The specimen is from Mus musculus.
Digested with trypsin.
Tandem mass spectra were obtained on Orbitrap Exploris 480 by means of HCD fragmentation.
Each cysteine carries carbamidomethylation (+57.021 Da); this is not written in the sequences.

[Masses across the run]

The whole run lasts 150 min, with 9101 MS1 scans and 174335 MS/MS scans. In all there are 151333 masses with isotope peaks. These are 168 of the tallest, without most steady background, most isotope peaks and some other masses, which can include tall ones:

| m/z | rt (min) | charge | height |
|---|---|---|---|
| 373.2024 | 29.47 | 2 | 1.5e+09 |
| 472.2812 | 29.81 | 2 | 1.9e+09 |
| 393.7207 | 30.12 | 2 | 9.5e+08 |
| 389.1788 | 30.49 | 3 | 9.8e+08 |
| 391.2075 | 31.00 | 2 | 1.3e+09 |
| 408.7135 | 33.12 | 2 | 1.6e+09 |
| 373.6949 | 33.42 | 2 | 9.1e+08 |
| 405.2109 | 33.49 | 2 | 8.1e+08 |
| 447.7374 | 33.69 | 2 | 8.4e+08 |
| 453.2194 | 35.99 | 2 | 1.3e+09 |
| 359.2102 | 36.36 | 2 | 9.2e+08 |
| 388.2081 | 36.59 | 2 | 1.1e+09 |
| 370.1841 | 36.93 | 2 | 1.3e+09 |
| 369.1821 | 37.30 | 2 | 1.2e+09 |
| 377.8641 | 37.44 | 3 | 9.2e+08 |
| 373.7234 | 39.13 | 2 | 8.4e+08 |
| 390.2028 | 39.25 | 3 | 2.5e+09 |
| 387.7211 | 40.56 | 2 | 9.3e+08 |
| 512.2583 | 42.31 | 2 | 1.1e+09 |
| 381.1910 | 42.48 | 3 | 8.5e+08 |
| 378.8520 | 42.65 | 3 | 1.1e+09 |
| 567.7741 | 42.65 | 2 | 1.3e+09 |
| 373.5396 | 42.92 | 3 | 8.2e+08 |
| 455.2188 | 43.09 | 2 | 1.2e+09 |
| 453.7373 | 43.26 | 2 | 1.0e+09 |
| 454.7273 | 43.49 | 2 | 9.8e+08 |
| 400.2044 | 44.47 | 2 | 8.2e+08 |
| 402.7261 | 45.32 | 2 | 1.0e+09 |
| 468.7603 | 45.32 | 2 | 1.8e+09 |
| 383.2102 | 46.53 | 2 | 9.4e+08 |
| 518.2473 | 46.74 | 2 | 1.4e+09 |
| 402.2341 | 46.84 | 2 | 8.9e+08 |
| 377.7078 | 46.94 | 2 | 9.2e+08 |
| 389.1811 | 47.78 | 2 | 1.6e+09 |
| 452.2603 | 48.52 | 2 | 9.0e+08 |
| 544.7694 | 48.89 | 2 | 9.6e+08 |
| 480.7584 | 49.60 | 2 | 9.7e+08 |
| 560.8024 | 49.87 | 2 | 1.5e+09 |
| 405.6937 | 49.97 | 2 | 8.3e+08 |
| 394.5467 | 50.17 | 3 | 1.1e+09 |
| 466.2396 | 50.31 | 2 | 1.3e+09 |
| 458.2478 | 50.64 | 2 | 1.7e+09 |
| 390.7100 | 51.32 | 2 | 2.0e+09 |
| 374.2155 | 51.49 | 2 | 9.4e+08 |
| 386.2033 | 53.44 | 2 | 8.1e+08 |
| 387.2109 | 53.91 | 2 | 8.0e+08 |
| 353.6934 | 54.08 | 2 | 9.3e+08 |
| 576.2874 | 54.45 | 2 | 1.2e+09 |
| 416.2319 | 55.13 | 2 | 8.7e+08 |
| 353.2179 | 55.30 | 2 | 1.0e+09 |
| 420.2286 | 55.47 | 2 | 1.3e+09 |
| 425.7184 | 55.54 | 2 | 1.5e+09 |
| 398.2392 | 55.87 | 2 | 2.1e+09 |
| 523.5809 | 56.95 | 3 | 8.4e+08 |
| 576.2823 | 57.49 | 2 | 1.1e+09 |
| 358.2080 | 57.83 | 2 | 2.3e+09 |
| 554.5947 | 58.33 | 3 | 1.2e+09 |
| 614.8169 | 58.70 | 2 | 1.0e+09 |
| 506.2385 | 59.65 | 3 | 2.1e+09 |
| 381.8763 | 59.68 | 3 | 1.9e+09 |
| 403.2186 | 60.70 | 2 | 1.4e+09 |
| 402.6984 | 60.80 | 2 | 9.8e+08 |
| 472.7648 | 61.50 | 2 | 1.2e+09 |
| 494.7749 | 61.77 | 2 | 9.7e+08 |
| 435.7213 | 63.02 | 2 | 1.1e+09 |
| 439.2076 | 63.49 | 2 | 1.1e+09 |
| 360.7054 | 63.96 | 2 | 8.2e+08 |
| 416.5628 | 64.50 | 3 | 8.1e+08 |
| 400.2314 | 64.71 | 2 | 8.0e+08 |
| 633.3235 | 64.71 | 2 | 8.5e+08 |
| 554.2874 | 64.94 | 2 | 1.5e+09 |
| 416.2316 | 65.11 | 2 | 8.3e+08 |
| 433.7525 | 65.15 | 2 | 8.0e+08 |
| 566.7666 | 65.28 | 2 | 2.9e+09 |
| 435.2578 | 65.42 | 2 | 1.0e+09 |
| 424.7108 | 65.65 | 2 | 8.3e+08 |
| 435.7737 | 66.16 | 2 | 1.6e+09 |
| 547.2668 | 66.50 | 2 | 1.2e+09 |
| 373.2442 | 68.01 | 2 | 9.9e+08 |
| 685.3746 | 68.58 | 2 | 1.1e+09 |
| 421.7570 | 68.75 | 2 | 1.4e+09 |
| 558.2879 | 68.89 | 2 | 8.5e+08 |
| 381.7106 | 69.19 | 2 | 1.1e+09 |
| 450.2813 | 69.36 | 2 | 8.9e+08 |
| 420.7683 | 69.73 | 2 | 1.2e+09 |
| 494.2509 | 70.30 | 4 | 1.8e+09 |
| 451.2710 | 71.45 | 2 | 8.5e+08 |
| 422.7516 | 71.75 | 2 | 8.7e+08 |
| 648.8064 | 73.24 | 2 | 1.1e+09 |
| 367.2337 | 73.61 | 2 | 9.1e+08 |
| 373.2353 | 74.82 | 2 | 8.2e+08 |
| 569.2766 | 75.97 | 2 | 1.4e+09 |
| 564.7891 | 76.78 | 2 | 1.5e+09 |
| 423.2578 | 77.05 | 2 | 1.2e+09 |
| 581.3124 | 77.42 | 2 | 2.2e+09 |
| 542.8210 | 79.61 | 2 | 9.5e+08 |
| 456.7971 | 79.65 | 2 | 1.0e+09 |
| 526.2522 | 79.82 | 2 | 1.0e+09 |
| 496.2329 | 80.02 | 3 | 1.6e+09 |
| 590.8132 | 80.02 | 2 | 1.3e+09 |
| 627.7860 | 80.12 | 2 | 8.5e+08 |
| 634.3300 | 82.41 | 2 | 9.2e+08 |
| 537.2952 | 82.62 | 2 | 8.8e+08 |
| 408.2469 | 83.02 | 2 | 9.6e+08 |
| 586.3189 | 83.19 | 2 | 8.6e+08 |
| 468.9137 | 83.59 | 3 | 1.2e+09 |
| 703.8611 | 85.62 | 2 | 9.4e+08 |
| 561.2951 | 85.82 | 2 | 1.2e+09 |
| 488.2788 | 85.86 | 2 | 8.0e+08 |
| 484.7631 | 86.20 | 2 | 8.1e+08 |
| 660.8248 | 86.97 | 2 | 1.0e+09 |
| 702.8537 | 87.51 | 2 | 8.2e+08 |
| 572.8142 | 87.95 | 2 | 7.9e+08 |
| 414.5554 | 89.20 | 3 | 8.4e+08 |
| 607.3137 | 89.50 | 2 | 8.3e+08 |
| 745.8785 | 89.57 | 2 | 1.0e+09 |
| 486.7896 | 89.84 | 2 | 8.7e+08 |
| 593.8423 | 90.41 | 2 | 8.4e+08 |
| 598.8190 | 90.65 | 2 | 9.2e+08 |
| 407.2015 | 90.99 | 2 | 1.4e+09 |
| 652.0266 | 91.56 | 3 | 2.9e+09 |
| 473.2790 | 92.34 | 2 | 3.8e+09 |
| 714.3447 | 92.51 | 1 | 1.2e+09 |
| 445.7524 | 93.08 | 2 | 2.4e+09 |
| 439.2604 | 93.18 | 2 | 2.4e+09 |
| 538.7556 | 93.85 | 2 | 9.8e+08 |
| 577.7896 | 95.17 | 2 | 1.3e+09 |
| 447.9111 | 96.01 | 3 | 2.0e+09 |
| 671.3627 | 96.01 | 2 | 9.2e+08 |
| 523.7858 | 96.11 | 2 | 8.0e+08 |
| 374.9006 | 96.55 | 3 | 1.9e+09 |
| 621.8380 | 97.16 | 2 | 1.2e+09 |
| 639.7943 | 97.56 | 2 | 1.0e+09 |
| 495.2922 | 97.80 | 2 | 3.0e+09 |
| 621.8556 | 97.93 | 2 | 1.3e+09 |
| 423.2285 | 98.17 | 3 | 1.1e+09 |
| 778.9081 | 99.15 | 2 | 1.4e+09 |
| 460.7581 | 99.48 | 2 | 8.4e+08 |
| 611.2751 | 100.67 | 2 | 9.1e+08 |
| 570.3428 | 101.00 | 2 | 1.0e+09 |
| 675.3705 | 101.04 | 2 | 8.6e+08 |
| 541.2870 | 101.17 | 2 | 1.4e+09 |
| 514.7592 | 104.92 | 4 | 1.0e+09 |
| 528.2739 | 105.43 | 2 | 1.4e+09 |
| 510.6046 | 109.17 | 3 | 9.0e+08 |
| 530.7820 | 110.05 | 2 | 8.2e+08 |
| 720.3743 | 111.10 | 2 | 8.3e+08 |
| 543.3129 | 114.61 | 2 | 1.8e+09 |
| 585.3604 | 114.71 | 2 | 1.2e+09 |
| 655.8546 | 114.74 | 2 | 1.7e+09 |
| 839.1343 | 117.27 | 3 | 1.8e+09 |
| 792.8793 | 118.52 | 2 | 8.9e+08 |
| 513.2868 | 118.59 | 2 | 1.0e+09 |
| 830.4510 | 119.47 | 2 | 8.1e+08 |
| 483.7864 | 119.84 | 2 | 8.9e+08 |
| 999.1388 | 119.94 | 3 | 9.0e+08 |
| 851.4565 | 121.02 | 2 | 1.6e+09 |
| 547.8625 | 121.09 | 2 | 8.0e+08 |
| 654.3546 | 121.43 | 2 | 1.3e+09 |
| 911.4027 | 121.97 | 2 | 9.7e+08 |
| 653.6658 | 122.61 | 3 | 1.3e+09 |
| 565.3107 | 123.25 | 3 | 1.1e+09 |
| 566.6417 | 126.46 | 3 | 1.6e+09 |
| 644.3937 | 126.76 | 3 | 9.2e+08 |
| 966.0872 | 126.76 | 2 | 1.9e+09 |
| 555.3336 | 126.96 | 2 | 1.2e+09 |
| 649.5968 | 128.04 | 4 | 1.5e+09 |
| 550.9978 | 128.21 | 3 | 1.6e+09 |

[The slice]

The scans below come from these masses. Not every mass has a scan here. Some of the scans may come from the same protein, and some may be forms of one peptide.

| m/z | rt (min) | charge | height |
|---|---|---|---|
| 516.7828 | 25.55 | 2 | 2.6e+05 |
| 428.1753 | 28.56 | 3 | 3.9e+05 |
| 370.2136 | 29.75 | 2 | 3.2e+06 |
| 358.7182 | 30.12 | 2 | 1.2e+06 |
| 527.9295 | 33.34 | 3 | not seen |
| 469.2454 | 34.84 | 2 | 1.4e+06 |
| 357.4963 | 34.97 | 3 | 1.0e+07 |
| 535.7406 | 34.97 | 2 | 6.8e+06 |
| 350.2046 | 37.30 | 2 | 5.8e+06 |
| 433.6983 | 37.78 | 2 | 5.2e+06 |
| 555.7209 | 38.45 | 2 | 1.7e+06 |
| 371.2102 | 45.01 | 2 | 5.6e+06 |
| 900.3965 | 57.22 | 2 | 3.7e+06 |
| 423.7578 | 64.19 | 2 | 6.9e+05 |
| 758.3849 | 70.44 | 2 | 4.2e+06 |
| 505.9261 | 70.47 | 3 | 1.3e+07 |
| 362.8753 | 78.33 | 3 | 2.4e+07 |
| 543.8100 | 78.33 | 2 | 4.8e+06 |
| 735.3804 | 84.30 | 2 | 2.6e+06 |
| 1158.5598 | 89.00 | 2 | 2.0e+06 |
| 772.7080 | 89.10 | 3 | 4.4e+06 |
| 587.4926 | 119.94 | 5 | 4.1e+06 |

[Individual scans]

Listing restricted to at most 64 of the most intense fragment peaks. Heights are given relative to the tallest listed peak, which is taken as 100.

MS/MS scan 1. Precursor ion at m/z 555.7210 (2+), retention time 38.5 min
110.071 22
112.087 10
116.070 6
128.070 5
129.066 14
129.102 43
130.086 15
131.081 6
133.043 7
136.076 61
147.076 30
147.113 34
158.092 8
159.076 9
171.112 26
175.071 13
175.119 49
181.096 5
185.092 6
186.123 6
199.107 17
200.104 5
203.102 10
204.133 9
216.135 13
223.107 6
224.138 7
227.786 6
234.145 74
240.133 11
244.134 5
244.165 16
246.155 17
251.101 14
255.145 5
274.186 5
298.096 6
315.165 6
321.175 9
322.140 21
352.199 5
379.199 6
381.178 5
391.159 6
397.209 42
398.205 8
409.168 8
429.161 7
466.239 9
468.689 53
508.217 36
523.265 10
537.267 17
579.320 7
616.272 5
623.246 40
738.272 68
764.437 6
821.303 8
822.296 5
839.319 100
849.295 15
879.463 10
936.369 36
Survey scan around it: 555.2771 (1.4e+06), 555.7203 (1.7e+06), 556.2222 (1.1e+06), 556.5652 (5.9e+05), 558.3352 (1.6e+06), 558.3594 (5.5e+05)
Sequences that fit:
* SSPTDDSMDR (prob. 99%)
Protein: Hsp70-binding protein 1 (Hspbp1, Q99P31)
Ion assignments:
839.319	y7
738.272	y6
468.689	y8(2+)
175.119	y1
623.246	y5
508.217	y4
936.369	y8
147.076	a2
175.071	b2
112.087	Imm-R-NH3
821.303	b8
158.092	y1-NH3
429.161	internal PTDD
822.296	y7-NH3

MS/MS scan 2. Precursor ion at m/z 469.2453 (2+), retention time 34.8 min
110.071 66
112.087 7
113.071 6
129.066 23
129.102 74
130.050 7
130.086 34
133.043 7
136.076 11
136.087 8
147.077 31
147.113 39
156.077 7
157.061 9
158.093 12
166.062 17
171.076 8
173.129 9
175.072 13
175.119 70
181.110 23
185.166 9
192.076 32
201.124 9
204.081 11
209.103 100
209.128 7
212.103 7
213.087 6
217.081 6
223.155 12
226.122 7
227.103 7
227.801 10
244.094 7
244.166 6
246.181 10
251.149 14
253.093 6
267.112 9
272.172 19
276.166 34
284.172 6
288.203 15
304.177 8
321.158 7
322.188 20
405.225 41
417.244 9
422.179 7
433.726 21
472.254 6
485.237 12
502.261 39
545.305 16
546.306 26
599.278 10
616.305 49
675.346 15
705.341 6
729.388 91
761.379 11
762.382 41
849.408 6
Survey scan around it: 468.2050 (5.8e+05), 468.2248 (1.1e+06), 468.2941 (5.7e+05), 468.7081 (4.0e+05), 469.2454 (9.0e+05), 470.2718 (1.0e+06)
Sequences that fit:
* AHLNPETR (prob. 99%)
Protein: Nucleolar and spindle-associated protein 1 (Nusap1, Q9ERH4)
Ion assignments:
209.103	b2
729.388	y6
175.119	y1
110.071	Imm-H
616.305	y5
502.261	y4
276.166	y2
181.110	a2
433.726	y7(2+)
322.188	b3
251.149	internal HL
485.237	y4-NH3
223.155	internal HL-CO
158.093	y1-NH3
599.278	y5-NH3
304.177	b3-H2O
112.087	Imm-R-NH3
227.103	internal PE
212.103	internal NP

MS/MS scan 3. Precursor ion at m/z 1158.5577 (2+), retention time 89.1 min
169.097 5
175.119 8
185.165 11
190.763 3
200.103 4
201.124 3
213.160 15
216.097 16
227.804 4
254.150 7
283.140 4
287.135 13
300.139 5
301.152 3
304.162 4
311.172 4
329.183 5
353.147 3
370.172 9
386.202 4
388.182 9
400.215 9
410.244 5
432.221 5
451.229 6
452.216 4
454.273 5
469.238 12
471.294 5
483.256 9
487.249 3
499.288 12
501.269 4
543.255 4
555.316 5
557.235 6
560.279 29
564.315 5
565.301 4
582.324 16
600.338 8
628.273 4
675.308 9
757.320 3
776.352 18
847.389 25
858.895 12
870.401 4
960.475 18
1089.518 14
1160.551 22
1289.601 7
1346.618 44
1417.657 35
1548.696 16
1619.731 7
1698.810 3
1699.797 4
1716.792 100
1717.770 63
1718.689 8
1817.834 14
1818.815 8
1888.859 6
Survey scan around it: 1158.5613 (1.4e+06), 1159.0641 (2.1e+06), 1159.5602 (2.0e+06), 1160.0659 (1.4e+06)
Sequences that fit:
* VLSQATPAMAGEAELATDQQER (prob. 99%)
Protein: Hsp70-binding protein 1 (Hspbp1, Q99P31)
Ion assignments:
1716.792	y16
1346.618	y12
1417.657	y13
560.279	y4
847.389	y7
1160.551	y10
960.475	y8
776.352	y6
1548.696	y14
582.324	b6-H2O
216.097	internal SQ
213.160	b2
1817.834	y17
1089.518	y9
287.135	y2-NH3
499.288	b5
858.895	y16(2+)
185.165	a2
675.308	y5
388.182	internal SQAT
600.338	b6
175.119	y1
1619.731	y15
1289.601	y11
1888.859	y18
557.235	internal PAMAGE
300.139	internal PAM
169.097	internal PA
410.244	b4-H2O
471.294	a5
329.183	internal LSQ
432.221	y3
200.103	internal QA
311.172	internal LSQ-H2O
304.162	y2
543.255	y4-NH3
283.140	internal QAT-H2O
201.124	internal LS
301.152	internal QAT

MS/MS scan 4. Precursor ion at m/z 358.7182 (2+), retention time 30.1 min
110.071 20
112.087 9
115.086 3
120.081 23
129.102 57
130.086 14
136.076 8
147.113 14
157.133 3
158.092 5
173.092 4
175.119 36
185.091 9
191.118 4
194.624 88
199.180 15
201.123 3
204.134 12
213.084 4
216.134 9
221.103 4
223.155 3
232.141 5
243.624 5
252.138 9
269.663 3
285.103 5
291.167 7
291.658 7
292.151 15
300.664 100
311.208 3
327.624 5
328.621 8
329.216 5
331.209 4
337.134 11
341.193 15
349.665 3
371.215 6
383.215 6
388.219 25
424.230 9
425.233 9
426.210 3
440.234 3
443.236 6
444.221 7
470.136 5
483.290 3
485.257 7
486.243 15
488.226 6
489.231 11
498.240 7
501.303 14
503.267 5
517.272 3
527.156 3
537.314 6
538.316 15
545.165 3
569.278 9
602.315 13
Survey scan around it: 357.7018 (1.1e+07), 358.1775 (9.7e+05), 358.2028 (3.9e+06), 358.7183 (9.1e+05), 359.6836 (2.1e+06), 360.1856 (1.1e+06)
Sequences that fit:
* SKLPSGK (prob. 90%)
Protein: Cytoplasmic dynein 1 light intermediate chain 2 (Dync1li2, Q6PDL0)
Ion assignments:
129.102	y1-H2O
388.219	y4
130.086	y1-NH3
147.113	y1
501.303	y5
204.134	y2
216.134	b2
291.167	y3
329.216	b3
483.290	y5-H2O
311.208	b3-H2O

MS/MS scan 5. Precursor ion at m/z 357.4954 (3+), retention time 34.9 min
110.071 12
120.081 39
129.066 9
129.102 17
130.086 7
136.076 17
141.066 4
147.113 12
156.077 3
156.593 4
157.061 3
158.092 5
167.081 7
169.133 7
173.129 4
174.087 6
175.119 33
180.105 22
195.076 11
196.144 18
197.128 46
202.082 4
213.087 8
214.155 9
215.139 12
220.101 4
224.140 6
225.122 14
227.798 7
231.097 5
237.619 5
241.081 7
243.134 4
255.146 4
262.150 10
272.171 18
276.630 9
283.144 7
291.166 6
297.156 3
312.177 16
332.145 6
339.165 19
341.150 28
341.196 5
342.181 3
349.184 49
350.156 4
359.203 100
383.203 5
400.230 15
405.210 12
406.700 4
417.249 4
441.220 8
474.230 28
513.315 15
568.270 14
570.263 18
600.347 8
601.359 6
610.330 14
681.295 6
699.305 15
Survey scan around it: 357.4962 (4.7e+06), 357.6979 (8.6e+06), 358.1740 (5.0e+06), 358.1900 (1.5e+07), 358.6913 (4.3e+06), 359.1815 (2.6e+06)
Sequences that fit:
* EELEEEHR (prob. 99%)
Protein: Matrix-remodeling-associated protein 7 (Mxra7, Q9CZH7)
Ion assignments:
175.119	y1
341.150	y5-H2O(2+)
570.263	y4
312.177	y2
699.305	y5
110.071	Imm-H
276.630	y4-H2O(2+)
441.220	y3
241.081	b2-H2O
681.295	y5-H2O
231.097	a2
158.092	y1-NH3
406.700	y6(2+)
156.593	y2(2+)
350.156	y5(2+)

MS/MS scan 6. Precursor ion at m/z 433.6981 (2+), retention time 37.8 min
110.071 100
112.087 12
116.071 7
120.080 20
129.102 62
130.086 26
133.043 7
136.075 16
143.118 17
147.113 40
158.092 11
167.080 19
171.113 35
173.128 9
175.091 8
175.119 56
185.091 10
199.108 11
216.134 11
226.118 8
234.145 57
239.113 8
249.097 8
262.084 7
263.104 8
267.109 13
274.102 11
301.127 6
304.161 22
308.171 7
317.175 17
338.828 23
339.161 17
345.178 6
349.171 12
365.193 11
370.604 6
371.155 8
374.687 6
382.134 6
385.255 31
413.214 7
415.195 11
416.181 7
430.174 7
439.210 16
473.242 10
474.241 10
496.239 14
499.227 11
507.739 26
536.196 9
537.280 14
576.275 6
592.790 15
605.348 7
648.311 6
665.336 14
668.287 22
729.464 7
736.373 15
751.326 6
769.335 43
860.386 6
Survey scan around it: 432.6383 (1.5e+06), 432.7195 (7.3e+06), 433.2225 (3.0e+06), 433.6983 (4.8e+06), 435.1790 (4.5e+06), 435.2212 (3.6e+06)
Sequences that fit:
* PTGDFDSK (prob. 99%)
Protein: Eukaryotic translation initiation factor 3 subunit G (Eif3g, Q9Z1D1)
Ion assignments:
129.102	y1-H2O
234.145	y2
769.335	y7
147.113	y1
171.113	a2
130.086	y1-NH3
668.287	y6
120.080	Imm-F
496.239	y4
349.171	y3
274.102	internal TGD
216.134	y2-H2O
199.108	b2
371.155	b4
751.326	y7-H2O

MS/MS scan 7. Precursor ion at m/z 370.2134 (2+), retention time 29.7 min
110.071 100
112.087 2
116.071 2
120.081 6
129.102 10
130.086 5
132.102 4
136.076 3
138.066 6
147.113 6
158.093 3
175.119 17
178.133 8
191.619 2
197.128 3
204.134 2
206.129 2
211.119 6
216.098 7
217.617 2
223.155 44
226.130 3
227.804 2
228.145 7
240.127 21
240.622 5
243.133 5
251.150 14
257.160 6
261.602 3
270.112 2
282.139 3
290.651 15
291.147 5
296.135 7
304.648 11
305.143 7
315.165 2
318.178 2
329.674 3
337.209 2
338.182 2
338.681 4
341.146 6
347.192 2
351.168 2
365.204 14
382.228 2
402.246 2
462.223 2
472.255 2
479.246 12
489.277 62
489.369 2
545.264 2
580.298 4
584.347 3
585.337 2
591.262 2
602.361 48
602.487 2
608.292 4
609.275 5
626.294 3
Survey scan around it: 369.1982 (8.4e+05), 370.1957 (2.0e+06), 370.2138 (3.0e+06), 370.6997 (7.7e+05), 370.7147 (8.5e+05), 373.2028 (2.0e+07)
Sequences that fit:
* HLSLGGR (prob. 90%)
Protein: Zinc finger protein 697 (Znf697, Q569E7)
Ion assignments:
110.071	Imm-H
489.277	y5
602.361	y6
223.155	a2
175.119	y1
251.150	b2
158.093	y1-NH3
584.347	y6-H2O
472.255	y5-NH3
585.337	y6-NH3
112.087	Imm-R-NH3
315.165	internal SLGG
338.182	b3
402.246	y4

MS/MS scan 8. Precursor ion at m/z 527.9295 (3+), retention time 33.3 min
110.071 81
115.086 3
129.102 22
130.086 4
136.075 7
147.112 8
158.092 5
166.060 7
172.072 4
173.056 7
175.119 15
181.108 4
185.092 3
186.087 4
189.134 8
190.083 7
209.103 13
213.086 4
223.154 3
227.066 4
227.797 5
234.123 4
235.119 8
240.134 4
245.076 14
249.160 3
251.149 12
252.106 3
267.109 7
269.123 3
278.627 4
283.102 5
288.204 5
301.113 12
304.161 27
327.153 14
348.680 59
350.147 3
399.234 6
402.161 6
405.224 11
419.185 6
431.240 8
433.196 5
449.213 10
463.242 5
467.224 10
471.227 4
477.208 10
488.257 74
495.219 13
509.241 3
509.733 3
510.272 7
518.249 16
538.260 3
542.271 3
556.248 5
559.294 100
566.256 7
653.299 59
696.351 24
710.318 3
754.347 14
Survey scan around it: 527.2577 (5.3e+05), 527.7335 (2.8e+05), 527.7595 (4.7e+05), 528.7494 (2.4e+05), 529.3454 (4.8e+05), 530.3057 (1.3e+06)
Sequences that fit: no confident match

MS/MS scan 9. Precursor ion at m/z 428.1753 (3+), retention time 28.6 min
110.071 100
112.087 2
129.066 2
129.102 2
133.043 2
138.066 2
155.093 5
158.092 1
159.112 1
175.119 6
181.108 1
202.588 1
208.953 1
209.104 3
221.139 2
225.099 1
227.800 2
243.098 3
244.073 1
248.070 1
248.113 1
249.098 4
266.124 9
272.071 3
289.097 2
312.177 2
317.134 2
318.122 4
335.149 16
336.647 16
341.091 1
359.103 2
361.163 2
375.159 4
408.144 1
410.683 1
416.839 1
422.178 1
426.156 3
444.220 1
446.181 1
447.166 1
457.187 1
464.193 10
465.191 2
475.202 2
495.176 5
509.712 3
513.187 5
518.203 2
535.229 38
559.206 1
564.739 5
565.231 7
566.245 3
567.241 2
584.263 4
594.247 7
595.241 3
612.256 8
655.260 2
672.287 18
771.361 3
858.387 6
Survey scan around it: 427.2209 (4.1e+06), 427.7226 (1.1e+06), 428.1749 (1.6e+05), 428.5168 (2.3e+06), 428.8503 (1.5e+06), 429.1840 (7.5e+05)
Sequences that fit: unassigned

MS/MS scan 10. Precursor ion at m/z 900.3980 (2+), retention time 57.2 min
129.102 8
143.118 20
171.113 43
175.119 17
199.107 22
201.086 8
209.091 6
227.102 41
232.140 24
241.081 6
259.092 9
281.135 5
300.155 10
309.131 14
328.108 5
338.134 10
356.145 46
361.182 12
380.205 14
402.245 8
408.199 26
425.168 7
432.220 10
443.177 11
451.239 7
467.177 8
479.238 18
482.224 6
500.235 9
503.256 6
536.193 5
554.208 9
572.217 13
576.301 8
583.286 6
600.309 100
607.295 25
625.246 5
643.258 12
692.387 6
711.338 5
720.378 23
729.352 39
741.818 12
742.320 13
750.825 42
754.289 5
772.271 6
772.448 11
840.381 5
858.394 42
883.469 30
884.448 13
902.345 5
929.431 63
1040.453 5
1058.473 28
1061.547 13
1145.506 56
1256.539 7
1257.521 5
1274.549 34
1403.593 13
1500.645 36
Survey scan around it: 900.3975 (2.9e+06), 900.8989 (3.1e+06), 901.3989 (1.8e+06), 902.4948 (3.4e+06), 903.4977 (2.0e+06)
Sequences that fit:
* VAEPEESEAEEPAAEGR (prob. 99%)
Protein: Matrix-remodeling-associated protein 7 (Mxra7, Q9CZH7)
Ion assignments:
600.309	y6
929.431	y9
1145.506	y11
356.145	internal EPE
171.113	b2
750.825	y14(2+)
858.394	y8
227.102	internal EP
729.352	y7
1500.645	y14
1274.549	y12
1058.473	y10
232.140	y2
199.107	internal EP-CO
143.118	a2
175.119	y1
1403.593	y13
742.320	b7
572.217	internal PEESE
741.818	y14-H2O(2+)
361.182	y3
643.258	internal PEESEA
443.177	internal PEES
338.134	internal EPE-H2O
432.220	y4
300.155	b3
259.092	internal EE
201.086	internal AE
1256.539	y12-H2O
241.081	internal EE-H2O
209.091	internal EP-H2O
503.256	y5
583.286	y6-NH3
711.338	y7-H2O
1257.521	y12-NH3
840.381	y8-H2O

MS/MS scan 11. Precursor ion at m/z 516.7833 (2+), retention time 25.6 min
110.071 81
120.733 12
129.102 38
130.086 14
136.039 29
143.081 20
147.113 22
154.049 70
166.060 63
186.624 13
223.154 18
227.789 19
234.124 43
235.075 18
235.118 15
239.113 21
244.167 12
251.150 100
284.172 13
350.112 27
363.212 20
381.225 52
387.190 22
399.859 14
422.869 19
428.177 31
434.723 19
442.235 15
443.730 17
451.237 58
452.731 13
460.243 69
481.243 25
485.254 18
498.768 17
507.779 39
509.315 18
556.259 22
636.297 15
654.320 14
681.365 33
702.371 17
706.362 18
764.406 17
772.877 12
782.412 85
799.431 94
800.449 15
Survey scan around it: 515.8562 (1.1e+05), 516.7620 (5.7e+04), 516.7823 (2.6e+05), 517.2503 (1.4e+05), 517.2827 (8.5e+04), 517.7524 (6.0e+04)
Sequences that fit:
* IHTGDKPHK (prob. 80%)
* IHSGEKPHK (prob. 5%)
* something else (prob. 15%)
Ion assignments for the leading candidate:
251.150	b2
782.412	y7
110.071	Imm-H
460.243	y8(2+)
451.237	y8-H2O(2+)
381.225	y3
507.779	p-H2O(2+)
129.102	y1-H2O
681.365	y6
147.113	y1
239.113	internal HT
363.212	y3-H2O
434.723	b8-H2O(2+)
223.154	a2
509.315	y4
764.406	y7-H2O
443.730	b8(2+)
235.118	internal PH
130.086	y1-NH3
284.172	y2

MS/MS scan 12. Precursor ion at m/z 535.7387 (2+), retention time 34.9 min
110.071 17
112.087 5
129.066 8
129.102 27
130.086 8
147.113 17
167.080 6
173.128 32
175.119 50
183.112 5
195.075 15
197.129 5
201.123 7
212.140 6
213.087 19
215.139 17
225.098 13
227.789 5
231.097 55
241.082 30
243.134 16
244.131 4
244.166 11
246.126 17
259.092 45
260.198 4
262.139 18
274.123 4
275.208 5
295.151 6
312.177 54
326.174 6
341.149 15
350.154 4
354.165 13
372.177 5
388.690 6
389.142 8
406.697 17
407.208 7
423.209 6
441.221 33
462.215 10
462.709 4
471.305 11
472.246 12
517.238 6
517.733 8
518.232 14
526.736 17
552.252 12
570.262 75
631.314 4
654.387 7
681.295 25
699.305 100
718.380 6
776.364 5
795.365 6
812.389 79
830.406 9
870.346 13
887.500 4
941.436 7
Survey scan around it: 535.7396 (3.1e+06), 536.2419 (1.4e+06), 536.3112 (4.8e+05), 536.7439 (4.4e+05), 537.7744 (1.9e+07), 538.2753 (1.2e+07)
The same neutral mass as scan 5, in a different charge state and at about the same time. Shared peaks include scan 5's y1, y2, y3, y4, y5, y5(2+) and y6(2+).
Sequences that fit:
* EELEEEHR (prob. 99%)
Protein: Matrix-remodeling-associated protein 7 (Mxra7, Q9CZH7)
Ion assignments:
699.305	y5
812.389	y6
570.262	y4
231.097	a2
312.177	y2
175.119	y1
259.092	b2
441.221	y3
241.082	b2-H2O
681.295	y5-H2O
406.697	y6(2+)
526.736	p-H2O(2+)
110.071	Imm-H
215.139	internal EL-CO
243.134	internal EL
341.149	y5-H2O(2+)
354.165	b3-H2O
552.252	y4-H2O
462.215	y7-H2O(2+)
941.436	y7
795.365	y6-NH3
295.151	y2-NH3
423.209	y3-H2O
372.177	b3
112.087	Imm-R-NH3
462.709	y7-NH3(2+)
350.154	y5(2+)

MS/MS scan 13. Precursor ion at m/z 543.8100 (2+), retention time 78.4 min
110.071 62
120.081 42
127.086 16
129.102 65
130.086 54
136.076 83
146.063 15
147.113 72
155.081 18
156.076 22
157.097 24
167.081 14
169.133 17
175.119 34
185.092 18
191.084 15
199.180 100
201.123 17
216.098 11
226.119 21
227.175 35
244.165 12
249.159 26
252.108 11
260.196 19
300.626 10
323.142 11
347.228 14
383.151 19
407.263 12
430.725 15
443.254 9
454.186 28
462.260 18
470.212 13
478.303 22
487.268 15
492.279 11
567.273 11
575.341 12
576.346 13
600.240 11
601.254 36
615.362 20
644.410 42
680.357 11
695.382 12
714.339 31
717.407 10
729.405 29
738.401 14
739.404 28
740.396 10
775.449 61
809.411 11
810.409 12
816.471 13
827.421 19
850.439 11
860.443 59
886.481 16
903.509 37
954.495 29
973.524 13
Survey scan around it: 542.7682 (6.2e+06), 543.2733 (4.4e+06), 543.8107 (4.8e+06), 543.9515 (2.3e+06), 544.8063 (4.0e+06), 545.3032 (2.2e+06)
Sequences that fit:
* LLMNHAFIK (prob. 99%)
Protein: Dual specificity mitogen-activated protein kinase kinase 2 (Map2k2, Q63932)
Ion assignments:
199.180	a2
147.113	y1
129.102	y1-H2O
110.071	Imm-H
860.443	y7
130.086	y1-NH3
120.081	Imm-F
227.175	b2
729.405	y6
454.186	internal MNHA
478.303	y4
615.362	y5
383.151	internal MNH
827.421	b7
260.196	y2
430.725	y7(2+)
487.268	y8(2+)
973.524	y8
470.212	internal NHAF
407.263	y3
680.357	b6
809.411	b7-H2O

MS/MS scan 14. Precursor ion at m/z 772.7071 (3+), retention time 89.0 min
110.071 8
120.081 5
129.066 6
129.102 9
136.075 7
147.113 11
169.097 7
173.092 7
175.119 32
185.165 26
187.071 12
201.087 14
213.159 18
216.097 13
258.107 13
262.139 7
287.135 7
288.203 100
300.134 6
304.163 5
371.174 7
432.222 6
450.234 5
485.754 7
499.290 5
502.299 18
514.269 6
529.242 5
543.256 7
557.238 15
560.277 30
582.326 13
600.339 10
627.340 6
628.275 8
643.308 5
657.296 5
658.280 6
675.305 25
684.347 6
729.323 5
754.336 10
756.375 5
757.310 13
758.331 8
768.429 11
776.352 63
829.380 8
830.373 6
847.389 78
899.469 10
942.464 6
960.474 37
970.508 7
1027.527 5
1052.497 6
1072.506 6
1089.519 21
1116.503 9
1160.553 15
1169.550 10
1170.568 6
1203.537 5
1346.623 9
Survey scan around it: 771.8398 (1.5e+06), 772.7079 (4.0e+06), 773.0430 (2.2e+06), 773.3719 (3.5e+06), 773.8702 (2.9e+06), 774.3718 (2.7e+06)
Same neutral mass as scan 3, in a different charge state and at about the same time. The peaks in common include that scan's y4, y5, y6, y7, y8, y9, y10 and y12.
Sequences that fit:
* VLSQATPAMAGEAELATDQQER (prob. 99%)
Protein: Hsp70-binding protein 1 (Hspbp1, Q99P31)
Ion assignments:
847.389	y7
776.352	y6
960.474	y8
175.119	y1
560.277	y4
185.165	a2
675.305	y5
1089.519	y9
213.159	b2
557.238	internal PAMAGE
1160.553	y10
201.087	internal EA
582.326	b6-H2O
216.097	internal SQ
187.071	internal GE
768.429	b8
600.339	b6
899.469	b9
1346.623	y12
829.380	y7-H2O
970.508	b10
287.135	y2-NH3
371.174	internal PAMA
543.256	y4-NH3
169.097	internal PA
173.092	internal AT
1072.506	y9-NH3
1052.497	y20(2+)
658.280	y5-NH3
432.222	y3
830.373	y7-NH3
129.066	internal AG
942.464	y8-H2O
499.290	b5
304.163	y2
1027.527	b11
657.296	y5-H2O

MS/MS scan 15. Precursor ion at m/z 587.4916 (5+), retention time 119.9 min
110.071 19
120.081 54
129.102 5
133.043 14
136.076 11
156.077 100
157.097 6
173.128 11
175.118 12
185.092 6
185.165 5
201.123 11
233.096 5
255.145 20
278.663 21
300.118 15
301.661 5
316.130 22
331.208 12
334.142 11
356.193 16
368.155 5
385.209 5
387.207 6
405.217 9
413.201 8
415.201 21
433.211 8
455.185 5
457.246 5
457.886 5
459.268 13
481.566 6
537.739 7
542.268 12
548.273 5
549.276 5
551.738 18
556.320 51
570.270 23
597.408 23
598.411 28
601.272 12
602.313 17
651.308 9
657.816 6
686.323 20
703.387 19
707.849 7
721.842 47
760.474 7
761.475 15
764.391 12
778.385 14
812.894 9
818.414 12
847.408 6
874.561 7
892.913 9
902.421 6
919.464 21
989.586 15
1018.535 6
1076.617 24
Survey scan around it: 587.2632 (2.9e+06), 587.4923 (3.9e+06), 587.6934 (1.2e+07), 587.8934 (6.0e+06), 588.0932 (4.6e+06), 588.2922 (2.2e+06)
Sequences that fit:
* TEHSPFHEHVLGALCSLVTDFPQGVR (prob. 99%)
Protein: Hsp70-binding protein 1 (Hspbp1, Q99P31)
Ion assignments:
120.081	Imm-F
556.320	y5
721.842	b13(2+)
919.464	y8
278.663	y5(2+)
686.323	b12(2+)
703.387	y6
110.071	Imm-H
551.738	b9(2+)
778.385	b14(2+)
133.043	Imm-C(cam)
459.268	y4
331.208	y3
818.414	y7
601.272	b10(2+)
175.118	y1
173.128	internal SL-CO
201.123	internal SL
892.913	b16-H2O(2+)
657.816	b11(2+)
157.097	internal GV
185.092	internal SP
481.566	b13(3+)
1018.535	y9
455.185	b4
368.155	b3
457.886	b12(3+)
129.102	internal GV-CO

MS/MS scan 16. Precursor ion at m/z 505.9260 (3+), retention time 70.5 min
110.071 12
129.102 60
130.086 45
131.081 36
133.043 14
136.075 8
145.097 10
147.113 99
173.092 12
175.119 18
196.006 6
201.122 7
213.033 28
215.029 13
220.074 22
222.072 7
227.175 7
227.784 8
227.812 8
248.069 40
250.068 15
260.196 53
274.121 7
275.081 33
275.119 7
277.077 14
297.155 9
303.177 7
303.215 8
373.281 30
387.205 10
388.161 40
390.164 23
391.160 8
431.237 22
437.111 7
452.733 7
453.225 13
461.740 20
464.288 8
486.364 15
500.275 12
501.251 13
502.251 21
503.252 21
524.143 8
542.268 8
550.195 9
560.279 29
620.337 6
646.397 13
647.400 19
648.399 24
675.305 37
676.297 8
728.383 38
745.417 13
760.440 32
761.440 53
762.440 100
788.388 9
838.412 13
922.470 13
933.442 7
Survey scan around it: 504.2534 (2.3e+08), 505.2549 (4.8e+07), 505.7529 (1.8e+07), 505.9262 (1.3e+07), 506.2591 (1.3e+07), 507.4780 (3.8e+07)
Sequences that fit:
* KLEELDLDEQQR (prob. 90%)
Protein: Dual specificity mitogen-activated protein kinase kinase 2 (Map2k2, Q63932)
Ion assignments:
728.383	b6
675.305	y5
560.279	y4
431.237	y3
175.119	y1
500.275	b4
788.388	y6
542.268	y4-H2O
303.177	y2

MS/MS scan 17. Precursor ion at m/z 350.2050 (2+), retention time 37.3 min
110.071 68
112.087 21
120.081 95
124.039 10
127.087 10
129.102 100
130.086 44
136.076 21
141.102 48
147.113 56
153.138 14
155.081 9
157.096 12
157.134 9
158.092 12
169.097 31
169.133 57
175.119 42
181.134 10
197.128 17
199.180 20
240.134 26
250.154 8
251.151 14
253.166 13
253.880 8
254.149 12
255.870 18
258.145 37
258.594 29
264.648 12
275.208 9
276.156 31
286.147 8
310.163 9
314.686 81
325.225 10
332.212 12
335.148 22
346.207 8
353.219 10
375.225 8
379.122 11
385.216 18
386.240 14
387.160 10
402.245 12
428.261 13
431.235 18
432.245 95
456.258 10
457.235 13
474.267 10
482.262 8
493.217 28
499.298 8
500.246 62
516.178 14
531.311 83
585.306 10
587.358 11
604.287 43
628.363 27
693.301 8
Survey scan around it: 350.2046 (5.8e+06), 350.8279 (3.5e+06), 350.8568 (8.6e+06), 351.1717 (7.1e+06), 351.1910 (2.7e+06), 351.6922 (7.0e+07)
Sequences that fit:
* APVGVEK (prob. 99%)
Protein: Cytoplasmic dynein 1 light intermediate chain 2 (Dync1li2, Q6PDL0)
Ion assignments:
129.102	y1-H2O
432.245	y4
531.311	y5
314.686	y6(2+)
147.113	y1
141.102	a2
130.086	y1-NH3
258.145	y2-H2O
276.156	y2
169.097	b2
628.363	y6
254.149	internal PVG
353.219	internal PVGV
375.225	y3
250.154	b3-H2O
482.262	internal PVGVE

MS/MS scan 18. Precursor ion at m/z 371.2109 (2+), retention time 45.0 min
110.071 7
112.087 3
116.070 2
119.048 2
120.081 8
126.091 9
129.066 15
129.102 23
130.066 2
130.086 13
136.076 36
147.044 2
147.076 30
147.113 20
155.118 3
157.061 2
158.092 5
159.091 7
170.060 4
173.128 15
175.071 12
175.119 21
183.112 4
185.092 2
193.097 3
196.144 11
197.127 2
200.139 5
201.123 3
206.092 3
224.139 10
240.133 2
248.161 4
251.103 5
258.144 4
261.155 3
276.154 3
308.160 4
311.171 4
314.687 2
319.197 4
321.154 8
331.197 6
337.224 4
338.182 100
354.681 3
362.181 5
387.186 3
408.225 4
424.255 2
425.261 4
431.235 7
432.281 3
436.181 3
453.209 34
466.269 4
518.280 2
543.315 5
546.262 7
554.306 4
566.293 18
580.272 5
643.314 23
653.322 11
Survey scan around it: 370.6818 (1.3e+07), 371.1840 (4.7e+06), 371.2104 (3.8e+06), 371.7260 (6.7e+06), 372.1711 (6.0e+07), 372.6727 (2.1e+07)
Relative to scan 17, this peptide measures about 42.01 Da heavier. Recurring here: scan 17's y1, y2 and y6(2+).
Sequences that fit:
* [+42.0106]-APVGVEK (prob. 90%)
Protein: Cytoplasmic dynein 1 light intermediate chain 2 (Dync1li2, Q6PDL0)
Ion assignments:
129.102	y1-H2O
147.113	y1
130.086	y1-NH3
183.112	a2
466.269	b5
258.144	y2-H2O
193.097	b2-H2O
276.154	y2
314.687	y6(2+)

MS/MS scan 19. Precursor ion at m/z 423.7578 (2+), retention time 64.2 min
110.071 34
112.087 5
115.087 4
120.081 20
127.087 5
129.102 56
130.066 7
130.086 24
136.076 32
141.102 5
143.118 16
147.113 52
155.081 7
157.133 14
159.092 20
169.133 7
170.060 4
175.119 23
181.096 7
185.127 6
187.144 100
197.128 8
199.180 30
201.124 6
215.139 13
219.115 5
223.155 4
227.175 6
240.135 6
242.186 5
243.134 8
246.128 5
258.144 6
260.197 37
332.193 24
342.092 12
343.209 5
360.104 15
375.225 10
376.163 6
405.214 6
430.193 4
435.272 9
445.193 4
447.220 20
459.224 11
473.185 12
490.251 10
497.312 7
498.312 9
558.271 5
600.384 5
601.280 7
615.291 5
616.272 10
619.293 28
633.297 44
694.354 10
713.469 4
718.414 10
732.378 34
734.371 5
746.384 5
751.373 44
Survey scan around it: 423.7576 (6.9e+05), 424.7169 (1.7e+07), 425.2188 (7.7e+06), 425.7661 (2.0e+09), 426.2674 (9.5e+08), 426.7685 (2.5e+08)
Sequences that fit:
* KPVFDLK (prob. 98%)
Protein: Nucleolar and spindle-associated protein 1 (Nusap1, Q9ERH4)
Ion assignments:
129.102	y1-H2O
147.113	y1
260.197	y2
130.086	y1-NH3
120.081	Imm-F
718.414	y6
375.225	y3
242.186	y2-H2O

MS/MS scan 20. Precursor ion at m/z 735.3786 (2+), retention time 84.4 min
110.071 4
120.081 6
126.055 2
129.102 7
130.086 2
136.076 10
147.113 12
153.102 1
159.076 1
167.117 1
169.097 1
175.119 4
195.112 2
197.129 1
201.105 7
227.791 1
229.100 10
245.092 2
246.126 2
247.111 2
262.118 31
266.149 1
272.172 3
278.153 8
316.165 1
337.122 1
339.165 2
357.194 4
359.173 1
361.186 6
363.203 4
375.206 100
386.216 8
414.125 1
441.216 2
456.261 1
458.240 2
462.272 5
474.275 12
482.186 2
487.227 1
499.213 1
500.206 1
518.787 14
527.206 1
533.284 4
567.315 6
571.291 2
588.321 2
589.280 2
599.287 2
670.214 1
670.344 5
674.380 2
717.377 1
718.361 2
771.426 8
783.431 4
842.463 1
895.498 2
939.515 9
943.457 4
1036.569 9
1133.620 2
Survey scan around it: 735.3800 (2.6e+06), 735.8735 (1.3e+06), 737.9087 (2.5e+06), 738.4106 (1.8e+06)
Sequences that fit:
* [+42.0106]-MYPPPAPPPAPHR (prob. 90%)
Protein: Endoplasmic reticulum mannosyl-oligosaccharide 1,2-alpha-mannosidase (Man1b1, A2AJ15)
Ion assignments:
518.787	y10(2+)
136.076	Imm-Y
1036.569	y10
939.515	y9
771.426	y7
386.216	y7(2+)
567.315	y11(2+)
363.203	internal PPPA
175.119	y1
110.071	Imm-H
1133.620	y11
674.380	y6
842.463	y8
337.122	b2
266.149	internal PPA

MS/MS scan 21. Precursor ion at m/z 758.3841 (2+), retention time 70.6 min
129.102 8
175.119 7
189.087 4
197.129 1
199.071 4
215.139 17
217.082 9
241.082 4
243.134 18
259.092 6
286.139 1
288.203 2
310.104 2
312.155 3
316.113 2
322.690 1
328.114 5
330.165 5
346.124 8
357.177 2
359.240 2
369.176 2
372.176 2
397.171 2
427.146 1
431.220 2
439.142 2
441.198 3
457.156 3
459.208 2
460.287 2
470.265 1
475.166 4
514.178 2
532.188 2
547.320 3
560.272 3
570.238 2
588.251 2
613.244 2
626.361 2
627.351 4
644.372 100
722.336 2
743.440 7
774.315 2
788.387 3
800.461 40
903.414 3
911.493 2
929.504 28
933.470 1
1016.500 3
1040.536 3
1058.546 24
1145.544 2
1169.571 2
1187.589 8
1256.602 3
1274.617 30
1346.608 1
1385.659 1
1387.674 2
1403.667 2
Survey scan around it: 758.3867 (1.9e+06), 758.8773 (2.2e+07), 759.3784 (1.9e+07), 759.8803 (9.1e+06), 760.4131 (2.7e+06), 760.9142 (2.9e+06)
Same neutral mass as scan 16, at another charge and at about the same time. Recurring here: scan 16's y1, y4 and y6.
Sequences that fit:
* KLEELDLDEQQR (prob. 90%)
Protein: Dual specificity mitogen-activated protein kinase kinase 2 (Map2k2, Q63932)
Ion assignments:
175.119	y1
903.414	y7
560.272	y4
1016.500	y8
788.387	y6
1387.674	y11
1145.544	y9
Probable second peptide in the scan: LESEEEGVPSTAIR, 2+, precursor 758.88. Ions: b2 243.134, y2 288.203, b3 330.165, y3 359.240, b4 459.208, y4 460.287, y5 547.320, b5 588.251, y6 644.372, y7 743.440, b7 774.315, y8 800.461, y9 929.504, y10 1058.546, y11 1187.589, y12 1274.617, y13 1403.667

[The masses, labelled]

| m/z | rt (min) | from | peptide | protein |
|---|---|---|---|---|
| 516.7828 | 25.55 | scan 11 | IHTGDKPHK (uncertain) | - |
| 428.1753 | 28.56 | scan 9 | unassigned | - |
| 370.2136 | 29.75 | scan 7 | HLSLGGR | Znf697 |
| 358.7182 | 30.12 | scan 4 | SKLPSGK | Dync1li2 |
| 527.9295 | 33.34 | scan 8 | unassigned | - |
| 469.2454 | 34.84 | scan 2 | AHLNPETR | Nusap1 |
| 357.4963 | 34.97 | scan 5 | EELEEEHR | Mxra7 |
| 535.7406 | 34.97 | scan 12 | EELEEEHR | Mxra7 |
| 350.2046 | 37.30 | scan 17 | APVGVEK | Dync1li2 |
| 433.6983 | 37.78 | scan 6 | PTGDFDSK | Eif3g |
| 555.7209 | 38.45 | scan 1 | SSPTDDSMDR | Hspbp1 |
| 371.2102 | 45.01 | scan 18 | [+42.0106]-APVGVEK | Dync1li2 |
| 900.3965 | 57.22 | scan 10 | VAEPEESEAEEPAAEGR | Mxra7 |
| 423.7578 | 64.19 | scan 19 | KPVFDLK | Nusap1 |
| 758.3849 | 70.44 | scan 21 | KLEELDLDEQQR | Map2k2 |
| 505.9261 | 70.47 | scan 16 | KLEELDLDEQQR | Map2k2 |
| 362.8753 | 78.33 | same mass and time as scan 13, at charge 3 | LLMNHAFIK | Map2k2 |
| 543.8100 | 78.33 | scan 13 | LLMNHAFIK | Map2k2 |
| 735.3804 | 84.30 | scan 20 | [+42.0106]-MYPPPAPPPAPHR | Man1b1 |
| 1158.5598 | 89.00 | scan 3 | VLSQATPAMAGEAELATDQQER | Hspbp1 |
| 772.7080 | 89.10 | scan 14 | VLSQATPAMAGEAELATDQQER | Hspbp1 |
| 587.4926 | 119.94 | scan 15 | TEHSPFHEHVLGALCSLVTDFPQGVR | Hspbp1 |

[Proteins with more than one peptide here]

- Scans 1, 3, 14 and 15: 3 peptides of Hsp70-binding protein 1 (Hspbp1, Q99P31). These scans cover residues 97-118, 281-306 and 348-357 of its 357 residues.
- Scans 2 and 19: 2 peptides of Nucleolar and spindle-associated protein 1 (Nusap1, Q9ERH4). These scans cover residues 41-48 and 340-346 of its 427 residues.
- Scans 4, 17 and 18: 2 peptides of Cytoplasmic dynein 1 light intermediate chain 2 (Dync1li2, Q6PDL0). These scans cover residues 2-8 and 49-55 of its 492 residues.
- Scans 5, 10 and 12: 2 peptides of Matrix-remodeling-associated protein 7 (Mxra7, Q9CZH7). These scans cover residues 73-89 and 134-141 of its 178 residues.
- Scans 13, 16 and 21: 2 peptides of Dual specificity mitogen-activated protein kinase kinase 2 (Map2k2, Q63932). These scans cover residues 40-51 and 363-371 of its 401 residues.